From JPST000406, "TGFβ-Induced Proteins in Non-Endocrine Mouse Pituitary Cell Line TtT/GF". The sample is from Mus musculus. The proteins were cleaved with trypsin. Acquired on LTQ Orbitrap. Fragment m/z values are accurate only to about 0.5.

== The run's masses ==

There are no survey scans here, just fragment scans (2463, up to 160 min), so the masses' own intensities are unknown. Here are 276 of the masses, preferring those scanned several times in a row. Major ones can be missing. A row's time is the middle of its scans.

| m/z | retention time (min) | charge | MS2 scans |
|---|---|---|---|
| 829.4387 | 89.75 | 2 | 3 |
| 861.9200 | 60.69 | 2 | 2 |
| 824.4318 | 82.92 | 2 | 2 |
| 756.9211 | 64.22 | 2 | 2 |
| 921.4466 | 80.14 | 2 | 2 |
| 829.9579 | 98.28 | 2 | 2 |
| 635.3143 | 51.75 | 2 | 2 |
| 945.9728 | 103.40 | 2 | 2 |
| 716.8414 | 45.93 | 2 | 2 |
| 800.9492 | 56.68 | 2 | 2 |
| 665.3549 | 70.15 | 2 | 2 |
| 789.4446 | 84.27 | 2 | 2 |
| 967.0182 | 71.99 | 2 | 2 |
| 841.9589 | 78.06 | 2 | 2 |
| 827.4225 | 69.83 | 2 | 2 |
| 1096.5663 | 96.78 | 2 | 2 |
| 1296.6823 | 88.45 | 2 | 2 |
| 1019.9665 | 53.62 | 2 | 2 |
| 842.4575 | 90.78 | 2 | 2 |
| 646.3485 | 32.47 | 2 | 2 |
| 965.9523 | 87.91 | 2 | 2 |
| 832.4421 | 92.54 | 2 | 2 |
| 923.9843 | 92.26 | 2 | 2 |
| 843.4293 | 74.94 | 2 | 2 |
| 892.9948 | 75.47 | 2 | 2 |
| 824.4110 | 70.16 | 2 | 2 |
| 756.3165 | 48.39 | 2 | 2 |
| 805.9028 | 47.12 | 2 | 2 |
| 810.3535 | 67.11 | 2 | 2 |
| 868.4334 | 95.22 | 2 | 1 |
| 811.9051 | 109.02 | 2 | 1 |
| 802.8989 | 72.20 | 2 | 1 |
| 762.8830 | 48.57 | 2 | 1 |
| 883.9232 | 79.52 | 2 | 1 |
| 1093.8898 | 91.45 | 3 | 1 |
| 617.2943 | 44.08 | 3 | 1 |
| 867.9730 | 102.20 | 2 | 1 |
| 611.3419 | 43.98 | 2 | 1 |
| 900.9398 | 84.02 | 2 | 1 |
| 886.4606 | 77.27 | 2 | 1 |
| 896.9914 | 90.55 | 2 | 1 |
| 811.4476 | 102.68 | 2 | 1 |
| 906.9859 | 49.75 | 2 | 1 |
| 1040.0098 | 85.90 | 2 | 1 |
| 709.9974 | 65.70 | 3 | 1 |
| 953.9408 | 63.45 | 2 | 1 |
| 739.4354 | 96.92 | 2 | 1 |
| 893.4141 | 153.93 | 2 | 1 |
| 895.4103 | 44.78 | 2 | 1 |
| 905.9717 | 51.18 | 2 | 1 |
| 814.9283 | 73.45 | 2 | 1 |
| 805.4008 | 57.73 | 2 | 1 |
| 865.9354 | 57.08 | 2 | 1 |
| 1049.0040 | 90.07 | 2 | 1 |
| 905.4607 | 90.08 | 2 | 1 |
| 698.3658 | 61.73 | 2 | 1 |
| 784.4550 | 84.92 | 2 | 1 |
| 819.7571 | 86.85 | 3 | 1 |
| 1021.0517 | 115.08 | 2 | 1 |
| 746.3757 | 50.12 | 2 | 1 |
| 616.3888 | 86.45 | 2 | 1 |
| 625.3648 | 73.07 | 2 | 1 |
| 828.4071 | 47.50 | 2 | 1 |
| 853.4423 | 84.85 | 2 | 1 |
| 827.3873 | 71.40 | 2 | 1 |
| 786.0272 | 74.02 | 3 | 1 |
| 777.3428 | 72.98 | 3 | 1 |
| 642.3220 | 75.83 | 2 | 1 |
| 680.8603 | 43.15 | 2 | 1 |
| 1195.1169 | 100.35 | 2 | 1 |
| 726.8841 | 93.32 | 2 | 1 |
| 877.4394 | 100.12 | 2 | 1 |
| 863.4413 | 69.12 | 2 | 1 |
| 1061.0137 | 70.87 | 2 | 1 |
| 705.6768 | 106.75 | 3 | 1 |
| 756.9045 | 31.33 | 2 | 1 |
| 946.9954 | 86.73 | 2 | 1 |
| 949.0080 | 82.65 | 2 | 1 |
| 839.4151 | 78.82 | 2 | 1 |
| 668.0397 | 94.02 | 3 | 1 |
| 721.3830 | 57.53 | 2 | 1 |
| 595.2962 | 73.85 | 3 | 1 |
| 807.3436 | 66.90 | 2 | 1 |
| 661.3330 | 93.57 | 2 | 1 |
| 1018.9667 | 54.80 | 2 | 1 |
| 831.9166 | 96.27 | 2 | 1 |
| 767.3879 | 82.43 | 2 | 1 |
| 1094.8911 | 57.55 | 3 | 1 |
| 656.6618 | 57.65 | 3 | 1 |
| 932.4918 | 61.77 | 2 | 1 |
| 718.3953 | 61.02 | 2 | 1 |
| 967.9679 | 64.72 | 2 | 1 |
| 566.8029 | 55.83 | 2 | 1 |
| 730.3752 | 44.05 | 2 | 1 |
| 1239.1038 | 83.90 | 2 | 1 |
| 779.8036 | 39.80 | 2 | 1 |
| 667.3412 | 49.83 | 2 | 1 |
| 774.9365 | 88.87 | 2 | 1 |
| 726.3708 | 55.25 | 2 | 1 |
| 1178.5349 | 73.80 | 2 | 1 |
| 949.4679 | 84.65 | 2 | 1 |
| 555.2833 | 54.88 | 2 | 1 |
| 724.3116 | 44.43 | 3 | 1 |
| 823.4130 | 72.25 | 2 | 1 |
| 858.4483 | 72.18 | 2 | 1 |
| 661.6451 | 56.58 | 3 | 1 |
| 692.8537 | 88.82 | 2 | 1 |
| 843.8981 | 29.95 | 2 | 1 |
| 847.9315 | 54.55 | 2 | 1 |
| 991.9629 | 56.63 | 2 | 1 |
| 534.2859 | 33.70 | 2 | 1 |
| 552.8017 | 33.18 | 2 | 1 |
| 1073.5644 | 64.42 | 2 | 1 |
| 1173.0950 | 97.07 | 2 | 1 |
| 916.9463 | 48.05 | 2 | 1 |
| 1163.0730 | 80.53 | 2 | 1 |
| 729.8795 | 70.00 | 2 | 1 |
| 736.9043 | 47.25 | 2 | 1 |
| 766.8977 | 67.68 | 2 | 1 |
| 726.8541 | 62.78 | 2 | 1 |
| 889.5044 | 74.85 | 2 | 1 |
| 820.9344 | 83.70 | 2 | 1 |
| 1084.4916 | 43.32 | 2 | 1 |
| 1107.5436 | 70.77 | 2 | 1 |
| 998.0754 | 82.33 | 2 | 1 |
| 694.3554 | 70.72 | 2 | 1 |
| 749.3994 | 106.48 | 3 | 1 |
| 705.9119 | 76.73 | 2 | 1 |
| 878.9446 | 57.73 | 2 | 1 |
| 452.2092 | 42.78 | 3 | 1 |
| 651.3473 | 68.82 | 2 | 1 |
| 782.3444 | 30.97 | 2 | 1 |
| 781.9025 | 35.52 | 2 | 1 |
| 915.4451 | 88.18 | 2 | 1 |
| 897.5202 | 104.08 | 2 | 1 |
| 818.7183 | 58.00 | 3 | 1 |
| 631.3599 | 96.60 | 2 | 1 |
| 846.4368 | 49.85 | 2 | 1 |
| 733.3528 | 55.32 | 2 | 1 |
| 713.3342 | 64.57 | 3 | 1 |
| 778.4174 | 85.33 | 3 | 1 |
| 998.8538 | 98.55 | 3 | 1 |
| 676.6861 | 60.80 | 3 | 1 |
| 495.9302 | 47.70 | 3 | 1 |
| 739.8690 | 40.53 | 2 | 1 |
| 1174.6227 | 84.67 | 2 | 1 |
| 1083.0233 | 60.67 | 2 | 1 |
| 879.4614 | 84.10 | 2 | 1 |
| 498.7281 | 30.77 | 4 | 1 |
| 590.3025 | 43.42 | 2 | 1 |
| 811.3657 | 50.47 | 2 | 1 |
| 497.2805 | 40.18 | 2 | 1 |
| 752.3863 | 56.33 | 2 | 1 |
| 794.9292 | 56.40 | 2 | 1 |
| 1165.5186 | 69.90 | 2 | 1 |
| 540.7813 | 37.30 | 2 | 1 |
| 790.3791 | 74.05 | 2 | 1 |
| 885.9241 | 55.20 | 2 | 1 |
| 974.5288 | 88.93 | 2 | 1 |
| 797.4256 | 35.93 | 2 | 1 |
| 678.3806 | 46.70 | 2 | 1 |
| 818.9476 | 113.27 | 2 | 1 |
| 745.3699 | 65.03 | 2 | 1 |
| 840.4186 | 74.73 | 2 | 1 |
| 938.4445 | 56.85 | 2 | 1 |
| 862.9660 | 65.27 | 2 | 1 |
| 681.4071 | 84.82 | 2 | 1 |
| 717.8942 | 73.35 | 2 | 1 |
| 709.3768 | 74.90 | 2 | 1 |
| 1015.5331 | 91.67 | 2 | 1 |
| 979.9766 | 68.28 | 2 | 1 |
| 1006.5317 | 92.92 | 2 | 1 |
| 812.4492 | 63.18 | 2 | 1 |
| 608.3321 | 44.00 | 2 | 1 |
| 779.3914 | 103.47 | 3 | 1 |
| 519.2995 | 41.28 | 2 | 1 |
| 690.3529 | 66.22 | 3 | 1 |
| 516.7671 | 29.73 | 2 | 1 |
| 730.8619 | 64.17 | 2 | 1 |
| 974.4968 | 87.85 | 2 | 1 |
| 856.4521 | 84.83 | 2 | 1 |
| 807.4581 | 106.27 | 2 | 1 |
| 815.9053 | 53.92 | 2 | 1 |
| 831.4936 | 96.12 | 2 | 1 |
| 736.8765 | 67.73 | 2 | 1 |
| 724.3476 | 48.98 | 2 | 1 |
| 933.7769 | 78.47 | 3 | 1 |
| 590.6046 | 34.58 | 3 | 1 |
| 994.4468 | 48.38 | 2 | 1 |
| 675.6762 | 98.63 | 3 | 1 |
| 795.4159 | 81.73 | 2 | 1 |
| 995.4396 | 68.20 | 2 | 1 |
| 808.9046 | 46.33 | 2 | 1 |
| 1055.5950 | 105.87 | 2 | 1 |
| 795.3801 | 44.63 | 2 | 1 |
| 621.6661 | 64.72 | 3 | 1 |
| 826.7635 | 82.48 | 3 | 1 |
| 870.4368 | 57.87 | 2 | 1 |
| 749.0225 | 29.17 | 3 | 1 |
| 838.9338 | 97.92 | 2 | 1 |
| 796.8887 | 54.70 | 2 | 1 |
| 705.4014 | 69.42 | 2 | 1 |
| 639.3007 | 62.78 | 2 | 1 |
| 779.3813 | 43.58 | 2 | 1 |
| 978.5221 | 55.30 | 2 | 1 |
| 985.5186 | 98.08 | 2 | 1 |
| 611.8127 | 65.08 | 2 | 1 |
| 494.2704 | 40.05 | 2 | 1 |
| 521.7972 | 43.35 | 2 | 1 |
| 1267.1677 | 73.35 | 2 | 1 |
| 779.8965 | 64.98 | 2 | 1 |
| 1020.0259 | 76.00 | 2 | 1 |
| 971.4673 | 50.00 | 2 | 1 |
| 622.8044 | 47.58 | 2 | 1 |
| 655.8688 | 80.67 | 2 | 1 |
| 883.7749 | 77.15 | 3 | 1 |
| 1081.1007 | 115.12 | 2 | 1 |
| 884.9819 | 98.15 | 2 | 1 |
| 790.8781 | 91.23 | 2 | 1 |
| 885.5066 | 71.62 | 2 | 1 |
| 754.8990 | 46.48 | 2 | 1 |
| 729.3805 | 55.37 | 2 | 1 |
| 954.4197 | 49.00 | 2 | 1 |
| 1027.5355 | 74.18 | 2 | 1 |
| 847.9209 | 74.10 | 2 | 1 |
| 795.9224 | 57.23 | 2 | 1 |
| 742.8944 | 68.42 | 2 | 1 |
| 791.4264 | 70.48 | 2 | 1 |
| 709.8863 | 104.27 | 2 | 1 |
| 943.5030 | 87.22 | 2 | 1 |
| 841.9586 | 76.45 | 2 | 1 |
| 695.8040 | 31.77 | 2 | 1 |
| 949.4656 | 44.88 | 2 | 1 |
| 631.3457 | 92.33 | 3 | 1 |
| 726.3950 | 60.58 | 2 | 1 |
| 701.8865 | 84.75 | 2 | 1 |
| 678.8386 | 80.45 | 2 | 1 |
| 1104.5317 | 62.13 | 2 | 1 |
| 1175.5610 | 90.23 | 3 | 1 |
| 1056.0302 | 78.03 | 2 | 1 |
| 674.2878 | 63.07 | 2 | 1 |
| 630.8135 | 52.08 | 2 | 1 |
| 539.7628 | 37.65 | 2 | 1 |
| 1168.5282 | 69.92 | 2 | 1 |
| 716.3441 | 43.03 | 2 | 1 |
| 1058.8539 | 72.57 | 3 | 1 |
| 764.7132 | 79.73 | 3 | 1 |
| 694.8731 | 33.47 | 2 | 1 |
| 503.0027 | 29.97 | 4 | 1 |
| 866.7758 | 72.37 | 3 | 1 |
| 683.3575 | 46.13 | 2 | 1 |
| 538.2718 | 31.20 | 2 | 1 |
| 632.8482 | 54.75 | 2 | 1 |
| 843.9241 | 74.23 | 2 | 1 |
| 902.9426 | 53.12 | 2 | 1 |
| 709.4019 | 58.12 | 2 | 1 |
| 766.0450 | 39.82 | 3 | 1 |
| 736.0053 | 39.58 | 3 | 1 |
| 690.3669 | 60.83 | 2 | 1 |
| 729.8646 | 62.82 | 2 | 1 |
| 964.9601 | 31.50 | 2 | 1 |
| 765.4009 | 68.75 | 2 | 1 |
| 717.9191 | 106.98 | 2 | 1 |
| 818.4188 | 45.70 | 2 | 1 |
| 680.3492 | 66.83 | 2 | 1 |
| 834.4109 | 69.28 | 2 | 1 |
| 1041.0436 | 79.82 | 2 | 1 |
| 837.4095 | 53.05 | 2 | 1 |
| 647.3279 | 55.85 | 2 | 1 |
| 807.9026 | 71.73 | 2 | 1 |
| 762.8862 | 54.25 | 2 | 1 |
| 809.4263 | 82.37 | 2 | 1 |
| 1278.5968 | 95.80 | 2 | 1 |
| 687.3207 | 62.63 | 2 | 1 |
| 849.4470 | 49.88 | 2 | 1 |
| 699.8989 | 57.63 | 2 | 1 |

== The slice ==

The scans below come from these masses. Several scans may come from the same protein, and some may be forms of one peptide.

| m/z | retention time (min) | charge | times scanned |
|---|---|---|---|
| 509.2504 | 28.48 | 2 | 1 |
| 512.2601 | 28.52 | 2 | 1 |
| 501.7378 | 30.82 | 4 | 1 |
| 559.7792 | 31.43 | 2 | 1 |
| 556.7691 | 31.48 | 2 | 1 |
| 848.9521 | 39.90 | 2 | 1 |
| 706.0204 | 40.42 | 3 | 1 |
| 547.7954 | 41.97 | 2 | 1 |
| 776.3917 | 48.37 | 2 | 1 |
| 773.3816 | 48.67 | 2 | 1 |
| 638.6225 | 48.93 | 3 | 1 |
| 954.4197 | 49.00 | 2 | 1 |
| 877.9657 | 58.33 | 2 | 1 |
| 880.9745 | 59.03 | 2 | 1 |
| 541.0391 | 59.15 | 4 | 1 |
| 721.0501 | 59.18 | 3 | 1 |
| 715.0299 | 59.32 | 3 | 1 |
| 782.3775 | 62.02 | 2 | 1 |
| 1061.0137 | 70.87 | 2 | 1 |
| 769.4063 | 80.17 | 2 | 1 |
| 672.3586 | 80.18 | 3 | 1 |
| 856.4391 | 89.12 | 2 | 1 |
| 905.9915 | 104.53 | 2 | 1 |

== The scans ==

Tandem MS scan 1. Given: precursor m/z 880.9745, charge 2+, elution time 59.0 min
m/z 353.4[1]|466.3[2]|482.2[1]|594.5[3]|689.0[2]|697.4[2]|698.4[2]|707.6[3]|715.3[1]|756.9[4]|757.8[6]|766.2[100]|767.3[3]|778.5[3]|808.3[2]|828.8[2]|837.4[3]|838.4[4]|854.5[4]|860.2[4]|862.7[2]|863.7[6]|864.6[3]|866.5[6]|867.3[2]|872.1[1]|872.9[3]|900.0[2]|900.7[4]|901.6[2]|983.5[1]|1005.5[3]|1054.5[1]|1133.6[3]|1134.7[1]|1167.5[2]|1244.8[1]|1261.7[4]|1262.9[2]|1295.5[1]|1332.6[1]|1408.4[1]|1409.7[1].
Annotated peaks: 466.3 -> y4, 594.5 -> y5 +Q, 707.6 -> y6 +L, 778.5 -> y7 +A, 1005.5 -> y9 +NL, 1133.6 -> y10 +Q, 1261.7 -> y11 +Q, 766.2 -> y14^2 +PTA, 983.5 -> b9, 1054.5 -> b10 +A, 756.9 -> y14-18^2, 1134.7 -> y10 iso1
Assignment: TEPTAQQNLALQLAEK[Label:13C(6)] (confidence 0.99)

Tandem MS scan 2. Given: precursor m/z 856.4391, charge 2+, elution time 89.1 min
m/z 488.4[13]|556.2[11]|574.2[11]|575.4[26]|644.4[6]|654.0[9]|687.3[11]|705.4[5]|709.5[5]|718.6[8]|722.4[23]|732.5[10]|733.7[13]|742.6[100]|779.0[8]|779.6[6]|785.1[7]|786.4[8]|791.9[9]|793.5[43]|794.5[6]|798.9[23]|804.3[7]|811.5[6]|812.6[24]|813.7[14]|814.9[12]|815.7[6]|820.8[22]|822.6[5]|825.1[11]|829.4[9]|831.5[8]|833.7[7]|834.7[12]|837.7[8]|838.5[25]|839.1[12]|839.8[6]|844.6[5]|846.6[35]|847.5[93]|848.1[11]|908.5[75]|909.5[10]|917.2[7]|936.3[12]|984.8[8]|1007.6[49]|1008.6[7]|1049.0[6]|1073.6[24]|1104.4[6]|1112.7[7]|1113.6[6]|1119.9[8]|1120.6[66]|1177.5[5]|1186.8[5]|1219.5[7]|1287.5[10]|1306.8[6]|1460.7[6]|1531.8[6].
Annotated peaks: 488.4 -> y4, 575.4 -> y5 +S, 722.4 -> y6 +F, 793.5 -> y7 +A, 908.5 -> y8 +D, 1007.6 -> y9 +V, 1120.6 -> y10 +L, 1306.8 -> y12 +SV, 654.0 -> y12^2, 718.6 -> y13^2 +E, 791.9 -> y14^2 +F, 804.3 -> b7, 1460.7 -> b13, 1531.8 -> b14 +A, 709.5 -> y13-18^2, 574.2 -> b5-18, 687.3 -> b6-18, 786.4 -> b7-18, 847.5 -> precursor-18^2, 794.5 -> y7 iso1, 909.5 -> y8 iso1, 1008.6 -> y9 iso1
Assignment: EFESVLVDAFSHVAR[Label:13C(6)] (confidence 0.99)

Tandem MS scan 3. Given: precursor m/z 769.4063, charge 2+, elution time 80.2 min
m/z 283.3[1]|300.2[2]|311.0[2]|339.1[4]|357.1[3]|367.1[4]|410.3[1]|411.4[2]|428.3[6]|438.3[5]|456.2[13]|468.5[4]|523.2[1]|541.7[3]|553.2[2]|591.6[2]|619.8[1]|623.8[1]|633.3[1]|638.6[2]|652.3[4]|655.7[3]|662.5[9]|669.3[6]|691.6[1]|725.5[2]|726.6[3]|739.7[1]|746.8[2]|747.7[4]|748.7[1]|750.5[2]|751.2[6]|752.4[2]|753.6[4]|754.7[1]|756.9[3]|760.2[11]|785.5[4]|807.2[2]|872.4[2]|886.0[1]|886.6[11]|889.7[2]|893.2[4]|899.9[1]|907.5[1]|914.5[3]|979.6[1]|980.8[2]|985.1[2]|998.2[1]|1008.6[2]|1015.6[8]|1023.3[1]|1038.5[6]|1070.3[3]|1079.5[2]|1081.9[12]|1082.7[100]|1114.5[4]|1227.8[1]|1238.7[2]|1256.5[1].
Annotated peaks: 468.5 -> y3 +WTR[Label:13C(6)], 785.5 -> y6 +FGI, 914.5 -> y7 +E, 1082.7 -> y9 +PA, 591.6 -> y10^2 +V, 357.1 -> b4, 456.2 -> b5 +V, 553.2 -> b6 +P, 753.6 -> b8 +AE, 339.1 -> b4-18, 438.3 -> b5-18, 428.3 -> a5, 760.2 -> precursor-18^2, 754.7 -> b8 iso1
Assignment: AEVGVPAEFGIWTR[Label:13C(6)] (confidence 0.99)

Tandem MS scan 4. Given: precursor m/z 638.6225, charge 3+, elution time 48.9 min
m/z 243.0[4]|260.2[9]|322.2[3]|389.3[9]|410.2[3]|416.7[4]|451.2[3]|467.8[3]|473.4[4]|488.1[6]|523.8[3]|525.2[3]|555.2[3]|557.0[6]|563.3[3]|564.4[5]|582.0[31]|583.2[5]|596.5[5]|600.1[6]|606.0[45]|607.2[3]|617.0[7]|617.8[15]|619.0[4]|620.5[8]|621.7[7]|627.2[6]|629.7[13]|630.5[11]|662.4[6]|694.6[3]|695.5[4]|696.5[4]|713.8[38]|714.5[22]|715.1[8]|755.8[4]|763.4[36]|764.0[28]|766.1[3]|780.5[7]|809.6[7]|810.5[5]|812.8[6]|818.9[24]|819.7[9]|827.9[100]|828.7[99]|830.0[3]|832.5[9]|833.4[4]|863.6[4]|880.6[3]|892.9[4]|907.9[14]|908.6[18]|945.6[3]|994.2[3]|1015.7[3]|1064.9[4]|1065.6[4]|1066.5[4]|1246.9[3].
Annotated peaks: 410.2 -> y3 +NDR[Label:13C(6)], 525.2 -> y4 +D, 662.4 -> y5 +H, 832.5 -> y7 +GL, 945.6 -> y8 +L, 473.4 -> y8^2, 713.8 -> y12^2, 763.4 -> y13^2 +V, 827.9 -> y14^2 +E, 907.9 -> y15^2 +C[Carbamidomethyl], 606.0 -> y15^3, 260.2 -> b2 +VC[Carbamidomethyl], 389.3 -> b3 +E, 488.1 -> b4 +V, 695.5 -> b12^2, 818.9 -> y14-18^2, 617.8 -> b11-18^2, 833.4 -> y7 iso1
Assignment: VC[Carbamidomethyl]EVC[Carbamidomethyl]SAYLGLHDNDR[Label:13C(6)] (confidence 0.99)

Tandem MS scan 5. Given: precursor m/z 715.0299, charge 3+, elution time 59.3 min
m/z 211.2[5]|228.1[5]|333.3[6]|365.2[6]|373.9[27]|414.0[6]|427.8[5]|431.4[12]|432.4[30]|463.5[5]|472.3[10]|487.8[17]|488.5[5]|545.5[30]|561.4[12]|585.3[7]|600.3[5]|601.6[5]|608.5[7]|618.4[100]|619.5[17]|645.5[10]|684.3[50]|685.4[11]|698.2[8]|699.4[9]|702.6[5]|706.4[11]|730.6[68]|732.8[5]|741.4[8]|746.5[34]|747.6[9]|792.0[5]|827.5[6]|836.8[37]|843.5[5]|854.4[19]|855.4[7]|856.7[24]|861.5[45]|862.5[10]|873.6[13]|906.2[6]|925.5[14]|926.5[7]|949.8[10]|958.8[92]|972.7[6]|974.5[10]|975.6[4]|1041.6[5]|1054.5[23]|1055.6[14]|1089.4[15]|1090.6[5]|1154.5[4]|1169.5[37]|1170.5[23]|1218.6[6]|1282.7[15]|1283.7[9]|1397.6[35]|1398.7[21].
Annotated peaks: 333.3 -> y3 +SAR, 432.4 -> y4 +V, 561.4 -> y5 +E, 618.4 -> y6 +G, 746.5 -> y7 +K, 373.9 -> y7^2, 861.5 -> y8 +D, 431.4 -> y8^2, 974.5 -> y9 +I, 1089.4 -> y10 +D, 545.5 -> y10^2, 1218.6 -> y11 +E, 645.5 -> y12^2 +A, 730.6 -> y14^2 +GL, 836.8 -> y16^2 +PD, 958.8 -> y18^2 +PF, 472.3 -> b4, 684.3 -> b6 +PD, 741.4 -> b7 +G, 854.4 -> b8 +L, 427.8 -> b8^2, 925.5 -> b9 +A, 463.5 -> b9^2, 1054.5 -> b10 +E, 1169.5 -> b11 +D, 585.3 -> b11^2, 1282.7 -> b12 +I, 1397.6 -> b13 +D, 699.4 -> b13^2, 792.0 -> b15^2 +KG, 856.7 -> b16^2 +E, 906.2 -> b17^2 +V, 600.3 -> y6-18, 843.5 -> y8-18, 827.5 -> y16-18^2, 211.2 -> b2-17, 949.8 -> b18^2 or y18-18^2, 619.5 -> y6 iso1, 685.4 -> b6 iso1, 747.6 -> y7 iso1, 855.4 -> b8 iso1, 862.5 -> y8 iso1, 926.5 -> b9 iso1, 975.6 -> y9 iso1, 1055.6 -> b10 iso1, 1090.6 -> y10 iso1, 1170.5 -> b11 iso1, 1283.7 -> b12 iso1, 1398.7 -> b13 iso1
Assignment: ARPFPDGLAEDIDKGEVSAR (confidence 0.99)

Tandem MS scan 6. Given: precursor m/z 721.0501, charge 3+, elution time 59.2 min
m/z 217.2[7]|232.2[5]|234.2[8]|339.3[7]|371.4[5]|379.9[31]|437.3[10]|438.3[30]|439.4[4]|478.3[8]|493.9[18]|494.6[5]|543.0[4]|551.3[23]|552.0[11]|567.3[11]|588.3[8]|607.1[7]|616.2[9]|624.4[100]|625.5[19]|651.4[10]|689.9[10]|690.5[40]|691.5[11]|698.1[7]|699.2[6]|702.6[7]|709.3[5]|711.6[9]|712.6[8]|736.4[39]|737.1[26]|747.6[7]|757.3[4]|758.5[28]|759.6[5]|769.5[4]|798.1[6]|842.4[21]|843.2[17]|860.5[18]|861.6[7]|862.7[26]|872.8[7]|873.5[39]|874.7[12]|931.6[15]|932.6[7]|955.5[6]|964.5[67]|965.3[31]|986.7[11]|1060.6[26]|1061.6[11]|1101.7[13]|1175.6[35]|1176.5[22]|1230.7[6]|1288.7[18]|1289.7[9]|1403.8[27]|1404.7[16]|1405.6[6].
Annotated peaks: 339.3 -> y3 +SAR[Label:13C(6)], 438.3 -> y4 +V, 567.3 -> y5 +E, 624.4 -> y6 +G, 758.5 -> y7 +K[Label:13C(6)], 379.9 -> y7^2, 873.5 -> y8 +D, 437.3 -> y8^2, 986.7 -> y9 +I, 493.9 -> y9^2, 1101.7 -> y10 +D, 551.3 -> y10^2, 1230.7 -> y11 +E, 616.2 -> y11^2, 651.4 -> y12^2 +A, 736.4 -> y14^2 +GL, 842.4 -> y16^2 +PD, 964.5 -> y18^2 +PF, 234.2 -> b2 +AR[Label:13C(6)], 478.3 -> b4 +PF, 690.5 -> b6 +PD, 747.6 -> b7 +G, 860.5 -> b8 +L, 931.6 -> b9 +A, 1060.6 -> b10 +E, 1175.6 -> b11 +D, 588.3 -> b11^2, 1288.7 -> b12 +I, 1403.8 -> b13 +D, 702.6 -> b13^2, 769.5 -> b14^2 +K[Label:13C(6)], 798.1 -> b15^2 +G, 862.7 -> b16^2 +E, 217.2 -> b2-17, 439.4 -> y4 iso1, 625.5 -> y6 iso1, 691.5 -> b6 iso1, 759.6 -> y7 iso1, 861.6 -> b8 iso1, 874.7 -> y8 iso1, 932.6 -> b9 iso1, 1061.6 -> b10 iso1, 1176.5 -> b11 iso1, 1289.7 -> b12 iso1, 1404.7 -> b13 iso1
Assignment: AR[Label:13C(6)]PFPDGLAEDIDK[Label:13C(6)]GEVSAR[Label:13C(6)] (confidence 0.99)

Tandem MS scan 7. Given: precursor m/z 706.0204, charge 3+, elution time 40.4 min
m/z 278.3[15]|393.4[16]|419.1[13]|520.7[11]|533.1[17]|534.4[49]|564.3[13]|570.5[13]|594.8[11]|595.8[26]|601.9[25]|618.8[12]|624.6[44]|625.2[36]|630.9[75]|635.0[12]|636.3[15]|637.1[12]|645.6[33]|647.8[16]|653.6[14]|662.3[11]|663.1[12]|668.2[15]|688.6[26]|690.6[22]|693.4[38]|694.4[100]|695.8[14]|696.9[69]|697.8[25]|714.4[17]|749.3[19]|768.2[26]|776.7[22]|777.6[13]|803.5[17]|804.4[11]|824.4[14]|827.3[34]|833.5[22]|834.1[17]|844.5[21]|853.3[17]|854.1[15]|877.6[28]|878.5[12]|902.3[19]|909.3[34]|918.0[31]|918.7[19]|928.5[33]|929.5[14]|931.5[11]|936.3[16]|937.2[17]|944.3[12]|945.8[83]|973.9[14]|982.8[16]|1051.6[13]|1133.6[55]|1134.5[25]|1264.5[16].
Annotated peaks: 714.4 -> y6, 827.3 -> y7 +I, 928.5 -> y8 +T, 647.8 -> y11^2 +TQH, 776.7 -> y13^2 +EE, 833.5 -> y14^2 +L, 902.3 -> y15^2 +H, 601.9 -> y15^3, 945.8 -> y16^2 +S, 630.9 -> y16^3, 564.3 -> b5, 693.4 -> b6 +E, 1051.6 -> b9 +ETQ, 594.8 -> b10^2 +H, 645.6 -> b11^2 +T, 853.3 -> b15^2, 918.0 -> b16^2 +E, 982.8 -> b17^2 +E, 844.5 -> b15-18^2, 929.5 -> y8 iso1
Assignment: LLSHLEETQHTISTDEEK[Label:13C(6)] (confidence 0.99)

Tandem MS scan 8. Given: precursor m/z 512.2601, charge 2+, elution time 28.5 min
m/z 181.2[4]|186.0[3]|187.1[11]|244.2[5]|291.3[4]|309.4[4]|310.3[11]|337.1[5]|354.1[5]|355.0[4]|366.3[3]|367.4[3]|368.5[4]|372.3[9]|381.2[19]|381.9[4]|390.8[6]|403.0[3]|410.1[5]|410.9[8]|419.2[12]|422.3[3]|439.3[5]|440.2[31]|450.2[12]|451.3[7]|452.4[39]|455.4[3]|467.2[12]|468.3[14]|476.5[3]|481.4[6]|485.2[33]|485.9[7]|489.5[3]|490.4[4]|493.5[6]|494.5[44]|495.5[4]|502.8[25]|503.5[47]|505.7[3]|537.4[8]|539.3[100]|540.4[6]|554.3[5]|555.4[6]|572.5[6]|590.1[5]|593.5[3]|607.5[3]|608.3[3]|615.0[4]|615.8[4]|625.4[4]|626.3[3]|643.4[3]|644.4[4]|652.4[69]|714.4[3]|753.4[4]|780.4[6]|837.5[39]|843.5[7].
Annotated peaks: 181.2 -> y1 +R[Label:13C(6)], 310.3 -> y2 +E, 381.2 -> y3 +A, 452.4 -> y4 +A, 539.3 -> y5 +S, 652.4 -> y6 +L, 837.5 -> y8 +GQ, 419.2 -> y8^2, 187.1 -> b2 +GE, 244.2 -> b3 +G, 372.3 -> b4 +Q, 485.2 -> b5 +L, 643.4 -> b7 +SA, 714.4 -> b8 +A, 843.5 -> b9 +E, 354.1 -> b4-18, 467.2 -> b5-18, 468.3 -> b5-17, 554.3 -> b6-18, 625.4 -> b7-18, 503.5 -> precursor-18^2, 540.4 -> y5 iso1
Assignment: GEGQLSAAER[Label:13C(6)] (confidence 0.99)

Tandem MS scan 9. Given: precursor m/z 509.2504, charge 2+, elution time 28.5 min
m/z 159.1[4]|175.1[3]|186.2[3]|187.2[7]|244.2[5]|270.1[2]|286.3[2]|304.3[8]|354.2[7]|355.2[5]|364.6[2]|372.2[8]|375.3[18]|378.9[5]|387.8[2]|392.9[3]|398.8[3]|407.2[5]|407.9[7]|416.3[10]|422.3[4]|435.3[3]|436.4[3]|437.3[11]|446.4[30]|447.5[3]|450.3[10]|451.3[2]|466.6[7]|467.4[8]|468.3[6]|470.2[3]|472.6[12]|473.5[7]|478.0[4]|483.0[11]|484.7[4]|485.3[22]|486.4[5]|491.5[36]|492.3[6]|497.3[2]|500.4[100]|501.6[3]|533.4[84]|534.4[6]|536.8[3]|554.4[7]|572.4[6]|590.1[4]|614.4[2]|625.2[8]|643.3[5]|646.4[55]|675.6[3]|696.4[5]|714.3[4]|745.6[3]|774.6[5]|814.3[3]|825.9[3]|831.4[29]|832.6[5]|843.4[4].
Against scan 8, this peptide measures about 6.02 Da lighter. The peaks in common include that scan's b2, b3, b4, b5 and b9. Shifted by that mass: scan 8's y1 to 175.1, y2 to 304.3, y3 to 375.3, y4 to 446.4, y5 to 533.4.
Annotated peaks: 175.1 -> y1 +R, 304.3 -> y2 +E, 375.3 -> y3 +A, 446.4 -> y4 +A, 533.4 -> y5 +S, 646.4 -> y6 +L, 831.4 -> y8 +GQ, 416.3 -> y8^2, 187.2 -> b2 +GE, 244.2 -> b3 +G, 372.2 -> b4 +Q, 485.3 -> b5 +L, 572.4 -> b6 +S, 843.4 -> b9 +AAE, 286.3 -> y2-18, 354.2 -> b4-18, 467.4 -> b5-18, 554.4 -> b6-18, 696.4 -> b8-18, 500.4 -> precursor-18^2, 447.5 -> y4 iso1, 486.4 -> b5 iso1, 534.4 -> y5 iso1, 832.6 -> y8 iso1
Assignment: GEGQLSAAER (confidence 0.99)

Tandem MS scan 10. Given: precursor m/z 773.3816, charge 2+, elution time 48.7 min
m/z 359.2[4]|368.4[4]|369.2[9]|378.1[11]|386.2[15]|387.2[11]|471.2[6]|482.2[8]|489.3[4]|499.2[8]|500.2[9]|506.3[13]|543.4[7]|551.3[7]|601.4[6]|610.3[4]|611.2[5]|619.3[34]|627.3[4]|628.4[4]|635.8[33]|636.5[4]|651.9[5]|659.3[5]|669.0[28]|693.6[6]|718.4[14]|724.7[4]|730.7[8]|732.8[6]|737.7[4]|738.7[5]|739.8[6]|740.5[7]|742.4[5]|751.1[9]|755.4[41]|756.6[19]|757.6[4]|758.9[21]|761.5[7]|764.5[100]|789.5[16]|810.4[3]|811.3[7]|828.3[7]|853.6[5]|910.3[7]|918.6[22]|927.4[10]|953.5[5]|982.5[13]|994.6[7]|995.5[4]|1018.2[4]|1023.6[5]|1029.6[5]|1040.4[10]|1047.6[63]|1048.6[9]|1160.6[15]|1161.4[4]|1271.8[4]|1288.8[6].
Annotated peaks: 378.1 -> y4, 506.3 -> y5 +Q, 619.3 -> y6 +I, 718.4 -> y7 +V, 789.5 -> y8 +A, 918.6 -> y9 +E, 1047.6 -> y10 +E, 1160.6 -> y11 +I, 386.2 -> b3 +C[Carbamidomethyl]PQ, 499.2 -> b4 +I, 628.4 -> b5 +E, 828.3 -> b7 +EA, 927.4 -> b8 +V, 1040.4 -> b9 +I, 489.3 -> y5-17, 1029.6 -> y10-18, 635.8 -> y12-18^2, 369.2 -> b3-17, 482.2 -> b4-17, 610.3 -> b5-18, 810.4 -> b7-18, 811.3 -> b7-17, 910.3 -> b8-17, 1023.6 -> b9-17, 471.2 -> a4, 764.5 -> precursor-18^2, 1048.6 -> y10 iso1, 1161.4 -> y11 iso1
Assignment: C[Carbamidomethyl]PQIEEAVIQSGSK (confidence 0.99)

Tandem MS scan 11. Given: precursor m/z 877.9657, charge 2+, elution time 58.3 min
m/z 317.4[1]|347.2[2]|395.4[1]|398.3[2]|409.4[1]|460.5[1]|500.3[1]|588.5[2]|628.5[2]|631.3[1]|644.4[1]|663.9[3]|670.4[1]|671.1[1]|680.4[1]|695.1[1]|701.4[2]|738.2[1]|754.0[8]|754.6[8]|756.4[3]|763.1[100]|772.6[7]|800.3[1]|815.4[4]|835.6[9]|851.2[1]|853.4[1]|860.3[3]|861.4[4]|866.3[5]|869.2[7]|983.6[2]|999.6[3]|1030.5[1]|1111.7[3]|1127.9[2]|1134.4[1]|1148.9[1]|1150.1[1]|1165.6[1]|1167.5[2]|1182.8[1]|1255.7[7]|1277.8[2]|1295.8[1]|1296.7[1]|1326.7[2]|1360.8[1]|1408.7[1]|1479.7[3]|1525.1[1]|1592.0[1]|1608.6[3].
Against scan 1, this peptide measures about 6.02 Da lighter. The peaks in common include scan 1's b9. Shifted by that mass, divided by the ion's charge: scan 1's y5 to 588.5, y7 to 772.6, y9 to 999.6, y11 to 1255.7, y14^2 to 763.1.
Annotated peaks: 588.5 -> y5, 772.6 -> y7 +AL, 999.6 -> y9 +NL, 1255.7 -> y11 +QQ, 663.9 -> y12^2 +A, 763.1 -> y14^2 +PT, 756.4 -> b7, 983.6 -> b9 +NL, 1167.5 -> b11 +AL, 1479.7 -> b14 +QLA, 1608.6 -> b15 +E, 754.0 -> y14-18^2, 869.2 -> precursor-18^2
Assignment: TEPTAQQNLALQLAEK (confidence 0.99)

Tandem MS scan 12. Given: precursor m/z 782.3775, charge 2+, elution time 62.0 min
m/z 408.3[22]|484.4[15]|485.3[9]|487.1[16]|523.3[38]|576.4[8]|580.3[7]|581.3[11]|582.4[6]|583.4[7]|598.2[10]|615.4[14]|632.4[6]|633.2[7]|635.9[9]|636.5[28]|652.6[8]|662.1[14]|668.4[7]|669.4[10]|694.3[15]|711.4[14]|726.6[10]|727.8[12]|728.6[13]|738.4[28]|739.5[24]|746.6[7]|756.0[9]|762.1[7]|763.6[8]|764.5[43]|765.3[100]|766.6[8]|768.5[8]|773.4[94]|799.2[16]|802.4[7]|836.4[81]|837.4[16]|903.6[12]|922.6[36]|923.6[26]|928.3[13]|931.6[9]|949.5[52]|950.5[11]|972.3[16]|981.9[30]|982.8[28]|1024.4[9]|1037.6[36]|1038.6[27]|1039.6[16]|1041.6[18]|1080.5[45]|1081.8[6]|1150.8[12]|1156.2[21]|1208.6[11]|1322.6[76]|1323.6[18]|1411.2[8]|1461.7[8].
Annotated peaks: 408.3 -> y3 +TC[Carbamidomethyl]K, 523.3 -> y4 +D, 765.3 -> y6 +EL, 836.4 -> y7 +A, 949.5 -> y8 +L, 1080.5 -> y9 +M, 1208.6 -> y10 +Q, 1322.6 -> y11 +N, 662.1 -> y11^2, 484.4 -> b4, 615.4 -> b5 +M, 799.2 -> b7 +LA, 928.3 -> b8 +E, 1041.6 -> b9 +L, 598.2 -> b5-17, 711.4 -> b6-17, 1024.4 -> b9-17, 773.4 -> precursor-18^2, 837.4 -> y7 iso1, 950.5 -> y8 iso1, 1323.6 -> y11 iso1
Assignment: LQNQMLAELDTC[Carbamidomethyl]K (confidence 0.99)

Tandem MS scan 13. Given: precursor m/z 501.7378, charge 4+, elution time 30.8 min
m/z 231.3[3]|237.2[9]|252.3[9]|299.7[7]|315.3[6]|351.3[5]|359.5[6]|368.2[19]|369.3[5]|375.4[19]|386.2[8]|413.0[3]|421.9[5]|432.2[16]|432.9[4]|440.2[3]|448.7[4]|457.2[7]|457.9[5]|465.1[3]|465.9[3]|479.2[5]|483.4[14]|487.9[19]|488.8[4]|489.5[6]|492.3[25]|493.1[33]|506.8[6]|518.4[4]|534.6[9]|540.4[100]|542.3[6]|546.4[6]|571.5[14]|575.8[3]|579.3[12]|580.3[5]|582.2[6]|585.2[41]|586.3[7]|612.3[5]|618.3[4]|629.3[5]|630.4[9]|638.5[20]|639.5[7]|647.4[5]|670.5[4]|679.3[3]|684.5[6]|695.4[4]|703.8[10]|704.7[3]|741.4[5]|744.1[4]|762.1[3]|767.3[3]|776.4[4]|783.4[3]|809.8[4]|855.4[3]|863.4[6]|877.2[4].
Annotated peaks: 252.3 -> y2 +VK[Label:13C(6)], 518.4 -> y4 +HE, 647.4 -> y5 +E, 776.4 -> y6 +E, 863.4 -> y7 +S, 432.2 -> y7^2, 703.8 -> y12^2, 540.4 -> y14^3 +PD, 386.2 -> b3 +NK[Label:13C(6)]H, 483.4 -> b4 +P, 571.5 -> b10^2, 585.2 -> b15^3, 487.9 -> y8-18^2, 368.2 -> b3-18, 630.4 -> y5-17 or y11-18^2
Assignment: NK[Label:13C(6)]HPDEDAVESEEHEVK[Label:13C(6)] (confidence 0.99)

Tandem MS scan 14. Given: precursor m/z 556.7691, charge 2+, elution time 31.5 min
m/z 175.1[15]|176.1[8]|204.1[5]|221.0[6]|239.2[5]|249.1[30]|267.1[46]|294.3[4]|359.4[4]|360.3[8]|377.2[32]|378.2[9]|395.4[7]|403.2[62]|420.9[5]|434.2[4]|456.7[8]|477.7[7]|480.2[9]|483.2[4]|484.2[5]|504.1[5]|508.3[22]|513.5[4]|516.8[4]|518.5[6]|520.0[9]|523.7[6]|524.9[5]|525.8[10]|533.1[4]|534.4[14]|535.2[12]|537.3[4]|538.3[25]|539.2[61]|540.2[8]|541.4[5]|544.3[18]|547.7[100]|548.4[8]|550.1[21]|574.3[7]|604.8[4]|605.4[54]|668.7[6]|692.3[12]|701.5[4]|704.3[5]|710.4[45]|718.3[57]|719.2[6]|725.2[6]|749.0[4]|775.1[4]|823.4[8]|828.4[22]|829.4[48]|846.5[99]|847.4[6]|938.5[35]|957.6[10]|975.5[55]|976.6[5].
Annotated peaks: 175.1 -> y1 +R, 403.2 -> y3 +LD, 605.4 -> y5 +SD, 718.3 -> y6 +I, 846.5 -> y7 +Q, 975.5 -> y8 +E, 267.1 -> b2 +HE, 395.4 -> b3 +Q, 508.3 -> b4 +I, 710.4 -> b6 +SD, 823.4 -> b7 +L, 938.5 -> b8 +D, 828.4 -> y7-18, 829.4 -> y7-17, 957.6 -> y8-18, 249.1 -> b2-18, 377.2 -> b3-18, 692.3 -> b6-18, 239.2 -> a2, 547.7 -> precursor-18^2, 719.2 -> y6 iso1, 847.4 -> y7 iso1, 976.6 -> y8 iso1
Assignment: HEQISDLDR (confidence 0.99)

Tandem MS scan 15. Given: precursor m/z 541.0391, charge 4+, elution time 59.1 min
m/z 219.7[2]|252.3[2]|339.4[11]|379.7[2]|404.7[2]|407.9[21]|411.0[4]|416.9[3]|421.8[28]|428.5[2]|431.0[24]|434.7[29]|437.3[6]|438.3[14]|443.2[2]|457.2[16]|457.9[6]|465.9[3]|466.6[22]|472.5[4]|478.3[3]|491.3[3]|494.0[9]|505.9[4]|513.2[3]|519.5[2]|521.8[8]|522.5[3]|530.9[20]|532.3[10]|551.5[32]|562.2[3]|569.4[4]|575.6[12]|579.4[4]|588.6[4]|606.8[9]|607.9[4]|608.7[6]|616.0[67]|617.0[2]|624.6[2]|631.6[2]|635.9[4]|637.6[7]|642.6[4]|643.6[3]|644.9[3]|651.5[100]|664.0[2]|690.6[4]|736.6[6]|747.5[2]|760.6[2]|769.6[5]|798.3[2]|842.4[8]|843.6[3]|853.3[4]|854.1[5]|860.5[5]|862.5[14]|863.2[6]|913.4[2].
Same neutral mass as scan 6, at another charge and at about the same time. Shared peaks include scan 6's b16^2, y3, y4, y9^2, y10^2, y11^2, y12^2 and y14^2.
Annotated peaks: 339.4 -> y3 +SAR[Label:13C(6)], 438.3 -> y4 +V, 494.0 -> y9^2, 551.5 -> y10^2 +D, 616.0 -> y11^2 +E, 651.5 -> y12^2 +A, 434.7 -> y12^3, 736.6 -> y14^2 +GL, 478.3 -> b4, 690.6 -> b6 +PD, 747.5 -> b7 +G, 860.5 -> b8 +L, 431.0 -> b8^2, 530.9 -> b10^2 +AE, 588.6 -> b11^2 +D, 644.9 -> b12^2 +I, 769.6 -> b14^2 +DK[Label:13C(6)], 862.5 -> b16^2 +GE, 521.8 -> b10-18^2, 466.6 -> b9^2 or y13-18^3, 575.6 -> b5 or b16^3
Assignment: AR[Label:13C(6)]PFPDGLAEDIDK[Label:13C(6)]GEVSAR[Label:13C(6)] (confidence 0.99)

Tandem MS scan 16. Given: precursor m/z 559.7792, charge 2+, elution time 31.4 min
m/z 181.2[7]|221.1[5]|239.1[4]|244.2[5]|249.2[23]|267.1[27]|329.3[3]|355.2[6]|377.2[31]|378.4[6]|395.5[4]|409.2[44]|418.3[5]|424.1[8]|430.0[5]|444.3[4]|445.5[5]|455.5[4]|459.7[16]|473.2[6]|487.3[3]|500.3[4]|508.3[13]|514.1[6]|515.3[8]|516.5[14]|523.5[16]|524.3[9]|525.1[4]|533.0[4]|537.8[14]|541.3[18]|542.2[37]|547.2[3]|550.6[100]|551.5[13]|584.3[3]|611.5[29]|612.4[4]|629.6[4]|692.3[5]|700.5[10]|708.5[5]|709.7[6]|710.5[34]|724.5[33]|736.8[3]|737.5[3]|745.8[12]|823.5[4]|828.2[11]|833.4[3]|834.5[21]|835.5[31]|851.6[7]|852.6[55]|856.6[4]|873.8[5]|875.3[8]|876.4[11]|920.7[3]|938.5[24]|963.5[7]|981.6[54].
Relative to scan 14, the neutral mass is about 6.02 Da heavier. The peaks in common include scan 14's b2, b4, b6, b7 and b8. Shifted by that mass: that scan's y1 to 181.2, y3 to 409.2, y5 to 611.5, y6 to 724.5, y7 to 852.6.
Annotated peaks: 181.2 -> y1 +R[Label:13C(6)], 409.2 -> y3 +LD, 611.5 -> y5 +SD, 724.5 -> y6 +I, 852.6 -> y7 +Q, 981.6 -> y8 +E, 267.1 -> b2 +HE, 508.3 -> b4 +QI, 710.5 -> b6 +SD, 823.5 -> b7 +L, 938.5 -> b8 +D, 834.5 -> y7-18, 963.5 -> y8-18, 249.2 -> b2-18, 377.2 -> b3-18, 692.3 -> b6-18, 239.1 -> a2, 550.6 -> precursor-18^2, 612.4 -> y5 iso1
Assignment: HEQISDLDR[Label:13C(6)] (confidence 0.99)

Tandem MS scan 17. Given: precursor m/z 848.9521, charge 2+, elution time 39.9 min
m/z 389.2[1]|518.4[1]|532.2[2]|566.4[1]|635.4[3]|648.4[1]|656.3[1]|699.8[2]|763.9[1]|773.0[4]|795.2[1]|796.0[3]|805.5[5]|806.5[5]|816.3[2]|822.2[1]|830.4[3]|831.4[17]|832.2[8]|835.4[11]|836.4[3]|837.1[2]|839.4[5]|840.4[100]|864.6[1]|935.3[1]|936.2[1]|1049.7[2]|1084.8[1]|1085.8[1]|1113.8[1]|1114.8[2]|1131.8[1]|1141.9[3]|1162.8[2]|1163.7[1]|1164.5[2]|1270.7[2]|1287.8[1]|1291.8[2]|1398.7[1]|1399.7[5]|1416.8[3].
Annotated peaks: 1049.7 -> y10, 1291.8 -> y12 +EL, 1416.8 -> b13, 773.0 -> b14^2 +Q, 1270.7 -> b12-17, 1399.7 -> b13-17, 805.5 -> a7, 840.4 -> precursor-18^2
Assignment: QR[Label:13C(6)]DELGQGLQGVEQK[Label:13C(6)] (confidence 0.99)

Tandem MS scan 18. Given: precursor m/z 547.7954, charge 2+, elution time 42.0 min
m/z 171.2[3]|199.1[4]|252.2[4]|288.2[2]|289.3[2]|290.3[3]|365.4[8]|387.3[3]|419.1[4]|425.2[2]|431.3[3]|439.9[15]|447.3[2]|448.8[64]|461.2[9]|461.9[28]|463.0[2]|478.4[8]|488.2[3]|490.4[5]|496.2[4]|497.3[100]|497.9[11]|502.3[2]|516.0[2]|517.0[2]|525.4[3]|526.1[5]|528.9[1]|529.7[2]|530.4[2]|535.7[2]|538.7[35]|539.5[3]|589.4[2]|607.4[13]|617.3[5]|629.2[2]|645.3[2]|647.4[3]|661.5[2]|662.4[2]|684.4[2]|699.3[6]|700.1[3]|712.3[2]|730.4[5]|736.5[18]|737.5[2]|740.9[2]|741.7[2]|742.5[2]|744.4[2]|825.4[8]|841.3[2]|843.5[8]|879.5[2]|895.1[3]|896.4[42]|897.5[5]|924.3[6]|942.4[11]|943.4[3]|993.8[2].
Annotated peaks: 252.2 -> y2 +VK[Label:13C(6)], 365.4 -> y3 +L, 478.4 -> y4 +I, 607.4 -> y5 +E, 736.5 -> y6 +E, 896.4 -> y7 +C[Carbamidomethyl], 448.8 -> y7^2, 497.3 -> y8^2 +P, 199.1 -> b2 +TP, 488.2 -> b4 +C[Carbamidomethyl]E, 617.3 -> b5 +E, 730.4 -> b6 +I, 843.5 -> b7 +L, 942.4 -> b8 +V, 589.4 -> y5-18, 879.5 -> y7-17, 439.9 -> y7-18^2, 712.3 -> b6-18, 825.4 -> b7-18, 171.2 -> a2, 538.7 -> precursor-18^2, 737.5 -> y6 iso1, 897.5 -> y7 iso1, 943.4 -> b8 iso1
Assignment: TPC[Carbamidomethyl]EEILVK[Label:13C(6)] (confidence 0.99)

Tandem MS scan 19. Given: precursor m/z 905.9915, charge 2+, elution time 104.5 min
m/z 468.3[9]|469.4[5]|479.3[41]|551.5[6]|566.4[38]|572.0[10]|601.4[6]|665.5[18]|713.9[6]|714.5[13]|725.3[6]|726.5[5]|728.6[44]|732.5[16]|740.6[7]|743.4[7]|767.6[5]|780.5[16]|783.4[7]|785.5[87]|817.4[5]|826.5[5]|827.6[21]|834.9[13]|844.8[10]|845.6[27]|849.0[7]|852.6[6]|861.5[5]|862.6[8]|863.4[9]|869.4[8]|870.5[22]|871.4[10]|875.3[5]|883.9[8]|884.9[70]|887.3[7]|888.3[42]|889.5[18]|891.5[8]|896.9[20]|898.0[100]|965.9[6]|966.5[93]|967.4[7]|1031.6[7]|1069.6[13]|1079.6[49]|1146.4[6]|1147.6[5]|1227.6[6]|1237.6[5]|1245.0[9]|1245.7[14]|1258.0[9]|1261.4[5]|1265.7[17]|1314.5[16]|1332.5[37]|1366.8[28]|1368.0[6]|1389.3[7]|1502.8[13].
Annotated peaks: 479.3 -> y4, 566.4 -> y5 +S, 665.5 -> y6 +V, 780.5 -> y7 +D, 966.5 -> y9 +GE, 1079.6 -> y10 +I, 1265.7 -> y11 +W, 1366.8 -> y12 +T, 740.6 -> y13^2 +I, 732.5 -> b6, 845.6 -> b7 +I, 1031.6 -> b9 +GE, 1245.7 -> b11 +DV, 1502.8 -> b14 +SGL, 891.5 -> y8-18, 714.5 -> b6-18, 827.6 -> b7-18, 1227.6 -> b11-18, 896.9 -> precursor-18^2, 898.0 -> precursor-17^2, 967.4 -> y9 iso1
Assignment: FALITWIGEDVSGLQR[Label:13C(6)] (confidence 0.99)

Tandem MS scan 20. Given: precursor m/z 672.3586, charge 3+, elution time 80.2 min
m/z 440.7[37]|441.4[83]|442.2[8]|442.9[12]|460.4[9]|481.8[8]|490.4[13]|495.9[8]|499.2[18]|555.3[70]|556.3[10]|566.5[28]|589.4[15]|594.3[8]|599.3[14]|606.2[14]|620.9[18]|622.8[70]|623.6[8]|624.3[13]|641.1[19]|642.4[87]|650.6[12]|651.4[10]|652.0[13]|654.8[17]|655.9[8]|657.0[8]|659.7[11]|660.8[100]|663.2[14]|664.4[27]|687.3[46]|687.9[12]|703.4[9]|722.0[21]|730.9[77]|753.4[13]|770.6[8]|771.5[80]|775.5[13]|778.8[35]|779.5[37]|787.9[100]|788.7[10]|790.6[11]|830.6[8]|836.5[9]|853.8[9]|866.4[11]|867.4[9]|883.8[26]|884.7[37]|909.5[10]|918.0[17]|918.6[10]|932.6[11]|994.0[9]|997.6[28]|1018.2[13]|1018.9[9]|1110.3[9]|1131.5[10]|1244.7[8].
Annotated peaks: 441.4 -> y3 +PYR[Label:13C(6)], 555.3 -> y4 +N, 642.4 -> y5 +S, 771.5 -> y6 +E, 884.7 -> y7 +L, 442.9 -> y7^2, 997.6 -> y8 +L, 620.9 -> y11^2 +GSV, 770.6 -> y13^2 +LW, 883.8 -> y15^2 +PE, 589.4 -> b5, 775.5 -> b6 +W, 460.4 -> b8^2 +GS, 566.5 -> b10^2 +VL, 622.8 -> b11^2 +L, 687.3 -> b12^2 +E, 730.9 -> b13^2 +S, 787.9 -> b14^2 +N, 836.5 -> b15^2 +P, 918.0 -> b16^2 +Y, 722.0 -> b13-18^2, 442.2 -> y3 iso1, 556.3 -> y4 iso1
Assignment: K[Label:13C(6)]DPELWGSVLLESNPYR[Label:13C(6)] (confidence 0.99)

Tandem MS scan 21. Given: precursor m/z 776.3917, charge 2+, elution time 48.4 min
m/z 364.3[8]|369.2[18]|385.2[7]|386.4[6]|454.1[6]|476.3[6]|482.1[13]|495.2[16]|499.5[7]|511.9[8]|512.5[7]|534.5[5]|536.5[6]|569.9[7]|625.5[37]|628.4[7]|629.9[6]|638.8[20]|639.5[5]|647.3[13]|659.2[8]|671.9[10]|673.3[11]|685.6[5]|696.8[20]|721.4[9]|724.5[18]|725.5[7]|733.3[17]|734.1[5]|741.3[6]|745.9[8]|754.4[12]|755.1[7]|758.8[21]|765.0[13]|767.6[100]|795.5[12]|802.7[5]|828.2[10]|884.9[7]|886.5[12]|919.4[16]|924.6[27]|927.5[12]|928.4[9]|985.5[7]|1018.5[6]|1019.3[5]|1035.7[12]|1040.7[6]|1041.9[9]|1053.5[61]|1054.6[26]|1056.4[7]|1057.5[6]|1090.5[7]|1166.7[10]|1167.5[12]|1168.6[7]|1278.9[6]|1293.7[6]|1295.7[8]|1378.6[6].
Relative to scan 10, this peptide measures about 6.02 Da heavier. Recurring here: scan 10's b5, b8 and b9. Moved by the same mass: that scan's y6 to 625.5, y7 to 724.5, y8 to 795.5, y9 to 924.6, y10 to 1053.5.
Annotated peaks: 625.5 -> y6, 724.5 -> y7 +V, 795.5 -> y8 +A, 924.6 -> y9 +E, 1053.5 -> y10 +E, 1166.7 -> y11 +I, 628.4 -> b5, 927.5 -> b8 +EAV, 1040.7 -> b9 +I, 1168.6 -> b10 +Q, 495.2 -> y5-17, 1035.7 -> y10-18, 369.2 -> b3-17, 482.1 -> b4-17, 1295.7 -> b12-17, 767.6 -> precursor-18^2, 725.5 -> y7 iso1, 1054.6 -> y10 iso1
Assignment: C[Carbamidomethyl]PQIEEAVIQSGSK[Label:13C(6)] (confidence 0.99)

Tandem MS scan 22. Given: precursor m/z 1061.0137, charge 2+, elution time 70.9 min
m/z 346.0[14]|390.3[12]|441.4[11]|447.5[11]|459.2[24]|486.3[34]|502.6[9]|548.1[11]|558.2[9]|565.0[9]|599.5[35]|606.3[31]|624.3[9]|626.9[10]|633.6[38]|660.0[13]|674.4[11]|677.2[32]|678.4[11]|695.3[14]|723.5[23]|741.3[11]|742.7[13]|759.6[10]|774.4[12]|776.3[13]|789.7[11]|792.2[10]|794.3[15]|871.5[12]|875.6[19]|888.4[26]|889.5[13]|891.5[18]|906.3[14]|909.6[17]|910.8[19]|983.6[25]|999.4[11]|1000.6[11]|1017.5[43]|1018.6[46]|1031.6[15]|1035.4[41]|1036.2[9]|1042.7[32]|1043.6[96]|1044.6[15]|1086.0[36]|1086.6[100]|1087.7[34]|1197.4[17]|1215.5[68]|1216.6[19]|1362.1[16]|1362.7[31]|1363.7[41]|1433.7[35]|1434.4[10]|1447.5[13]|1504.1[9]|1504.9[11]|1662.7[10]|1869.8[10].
Annotated peaks: 674.4 -> y5, 1086.6 -> y9, 1215.5 -> y10 +E, 1362.7 -> y11 +F, 1433.7 -> y12 +A, 1662.7 -> y15 +GTA, 459.2 -> b5, 906.3 -> b10, 1035.4 -> b11 +E, 1447.5 -> b15, 1869.8 -> b18 +YC[Carbamidomethyl]V, 741.3 -> b9-18, 888.4 -> b10-18, 1017.5 -> b11-18, 889.5 -> b10-18 iso1, 1087.7 -> y9 iso1, 1216.6 -> y10 iso1
Assignment: NSVTGGTAAFEPSLDYC[Carbamidomethyl]VVK[Label:13C(6)] (confidence 0.99)

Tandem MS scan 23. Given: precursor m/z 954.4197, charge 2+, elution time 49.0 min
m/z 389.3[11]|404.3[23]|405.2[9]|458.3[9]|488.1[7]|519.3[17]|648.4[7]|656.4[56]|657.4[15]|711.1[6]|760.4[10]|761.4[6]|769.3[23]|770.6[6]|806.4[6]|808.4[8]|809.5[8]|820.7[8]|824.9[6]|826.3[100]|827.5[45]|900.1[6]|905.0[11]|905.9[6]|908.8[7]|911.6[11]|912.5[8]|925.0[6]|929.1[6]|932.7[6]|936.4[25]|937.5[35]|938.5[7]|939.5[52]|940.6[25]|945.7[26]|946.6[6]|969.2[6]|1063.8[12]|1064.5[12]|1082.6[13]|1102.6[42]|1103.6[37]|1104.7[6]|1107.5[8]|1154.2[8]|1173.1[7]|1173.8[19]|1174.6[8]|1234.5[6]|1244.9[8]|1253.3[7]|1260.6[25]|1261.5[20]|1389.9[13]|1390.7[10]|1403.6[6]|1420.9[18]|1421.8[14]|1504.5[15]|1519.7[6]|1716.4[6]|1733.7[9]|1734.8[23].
Relative to scan 4, this peptide measures about 6.02 Da lighter. Shared peaks include that scan's b3 and b4. Shifted by that mass: that scan's y3 to 404.3, y4 to 519.3, y5 to 656.4, y7 to 826.3, y8 to 939.5.
Annotated peaks: 404.3 -> y3 +NDR, 519.3 -> y4 +D, 656.4 -> y5 +H, 769.3 -> y6 +L, 826.3 -> y7 +G, 939.5 -> y8 +L, 1102.6 -> y9 +Y, 1173.8 -> y10 +A, 1260.6 -> y11 +S, 1420.9 -> y12 +C[Carbamidomethyl], 711.1 -> y12^2, 1519.7 -> y13 +V, 760.4 -> y13^2, 824.9 -> y14^2 +E, 905.0 -> y15^2 +C[Carbamidomethyl], 389.3 -> b3 +VC[Carbamidomethyl]E, 488.1 -> b4 +V, 648.4 -> b5 +C[Carbamidomethyl], 806.4 -> b7 +SA, 1082.6 -> b9 +YL, 1389.9 -> b12 +GLH, 1504.5 -> b13 +D, 1733.7 -> b15 +ND, 808.4 -> y7-18, 809.5 -> y7-17, 1403.6 -> y12-17, 1064.5 -> b9-18, 1234.5 -> b11-18, 945.7 -> precursor-18^2, 405.2 -> y3 iso1, 657.4 -> y5 iso1, 827.5 -> y7 iso1, 940.6 -> y8 iso1, 1103.6 -> y9 iso1, 1174.6 -> y10 iso1, 1261.5 -> y11 iso1, 1390.7 -> b12 iso1, 1421.8 -> y12 iso1
Assignment: VC[Carbamidomethyl]EVC[Carbamidomethyl]SAYLGLHDNDR (confidence 0.99)

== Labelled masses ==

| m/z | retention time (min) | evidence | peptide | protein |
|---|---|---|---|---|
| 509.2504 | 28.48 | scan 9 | GEGQLSAAER | Eef2 |
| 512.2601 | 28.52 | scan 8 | GEGQLSAAER[Label:13C(6)] | Eef2 |
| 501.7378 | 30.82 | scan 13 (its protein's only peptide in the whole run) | NK[Label:13C(6)]HPDEDAVESEEHEVK[Label:13C(6)] | Ppp4r2 (rests on one peptide) |
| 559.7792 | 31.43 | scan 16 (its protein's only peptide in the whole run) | HEQISDLDR[Label:13C(6)] | Tpp2 (rests on one peptide) |
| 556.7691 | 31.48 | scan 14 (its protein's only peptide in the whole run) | HEQISDLDR | Tpp2 (rests on one peptide) |
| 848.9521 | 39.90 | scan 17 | QR[Label:13C(6)]DELGQGLQGVEQK[Label:13C(6)] | Ckap4 |
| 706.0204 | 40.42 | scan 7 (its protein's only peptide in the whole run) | LLSHLEETQHTISTDEEK[Label:13C(6)] | Arhgef1 (rests on one peptide) |
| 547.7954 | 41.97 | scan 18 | TPC[Carbamidomethyl]EEILVK[Label:13C(6)] | Flna |
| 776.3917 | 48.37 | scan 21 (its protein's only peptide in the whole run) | C[Carbamidomethyl]PQIEEAVIQSGSK[Label:13C(6)] | Gnl3 (rests on one peptide) |
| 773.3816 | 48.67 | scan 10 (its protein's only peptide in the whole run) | C[Carbamidomethyl]PQIEEAVIQSGSK | Gnl3 (rests on one peptide) |
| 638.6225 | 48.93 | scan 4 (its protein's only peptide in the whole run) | VC[Carbamidomethyl]EVC[Carbamidomethyl]SAYLGLHDNDR[Label:13C(6)] | Luc7l (or a close relative) (rests on one peptide) |
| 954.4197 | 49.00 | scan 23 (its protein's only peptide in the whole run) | VC[Carbamidomethyl]EVC[Carbamidomethyl]SAYLGLHDNDR | Luc7l (or a close relative) (rests on one peptide) |
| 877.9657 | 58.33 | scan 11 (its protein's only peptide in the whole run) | TEPTAQQNLALQLAEK | Eif3c (rests on one peptide) |
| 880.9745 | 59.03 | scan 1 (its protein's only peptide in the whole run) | TEPTAQQNLALQLAEK[Label:13C(6)] | Eif3c (rests on one peptide) |
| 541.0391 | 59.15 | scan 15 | AR[Label:13C(6)]PFPDGLAEDIDK[Label:13C(6)]GEVSAR[Label:13C(6)] | Eef2 |
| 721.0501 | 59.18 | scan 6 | AR[Label:13C(6)]PFPDGLAEDIDK[Label:13C(6)]GEVSAR[Label:13C(6)] | Eef2 |
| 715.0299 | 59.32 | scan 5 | ARPFPDGLAEDIDKGEVSAR | Eef2 |
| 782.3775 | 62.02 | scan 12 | LQNQMLAELDTC[Carbamidomethyl]K | Emilin2 |
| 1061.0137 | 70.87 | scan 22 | NSVTGGTAAFEPSLDYC[Carbamidomethyl]VVK[Label:13C(6)] | Cad |
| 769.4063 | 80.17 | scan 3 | AEVGVPAEFGIWTR[Label:13C(6)] | Flna |
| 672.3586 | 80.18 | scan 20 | K[Label:13C(6)]DPELWGSVLLESNPYR[Label:13C(6)] | Cltc |
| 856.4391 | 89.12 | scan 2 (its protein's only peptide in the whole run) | EFESVLVDAFSHVAR[Label:13C(6)] | Rprd1b (rests on one peptide) |
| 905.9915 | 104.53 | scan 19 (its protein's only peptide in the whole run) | FALITWIGEDVSGLQR[Label:13C(6)] | Cotl1 (rests on one peptide) |

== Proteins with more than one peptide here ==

- Scans 3 and 18: 2 peptides of Filamin-A (Flna, Q8BTM8). These scans cover residues 2251-2264 and 2599-2607 of its 2647 residues.
- Scans 5, 6, 8, 9 and 15: 2 peptides of Elongation factor 2 (Eef2, P58252). These scans cover residues 240-249 and 606-625 of its 858 residues.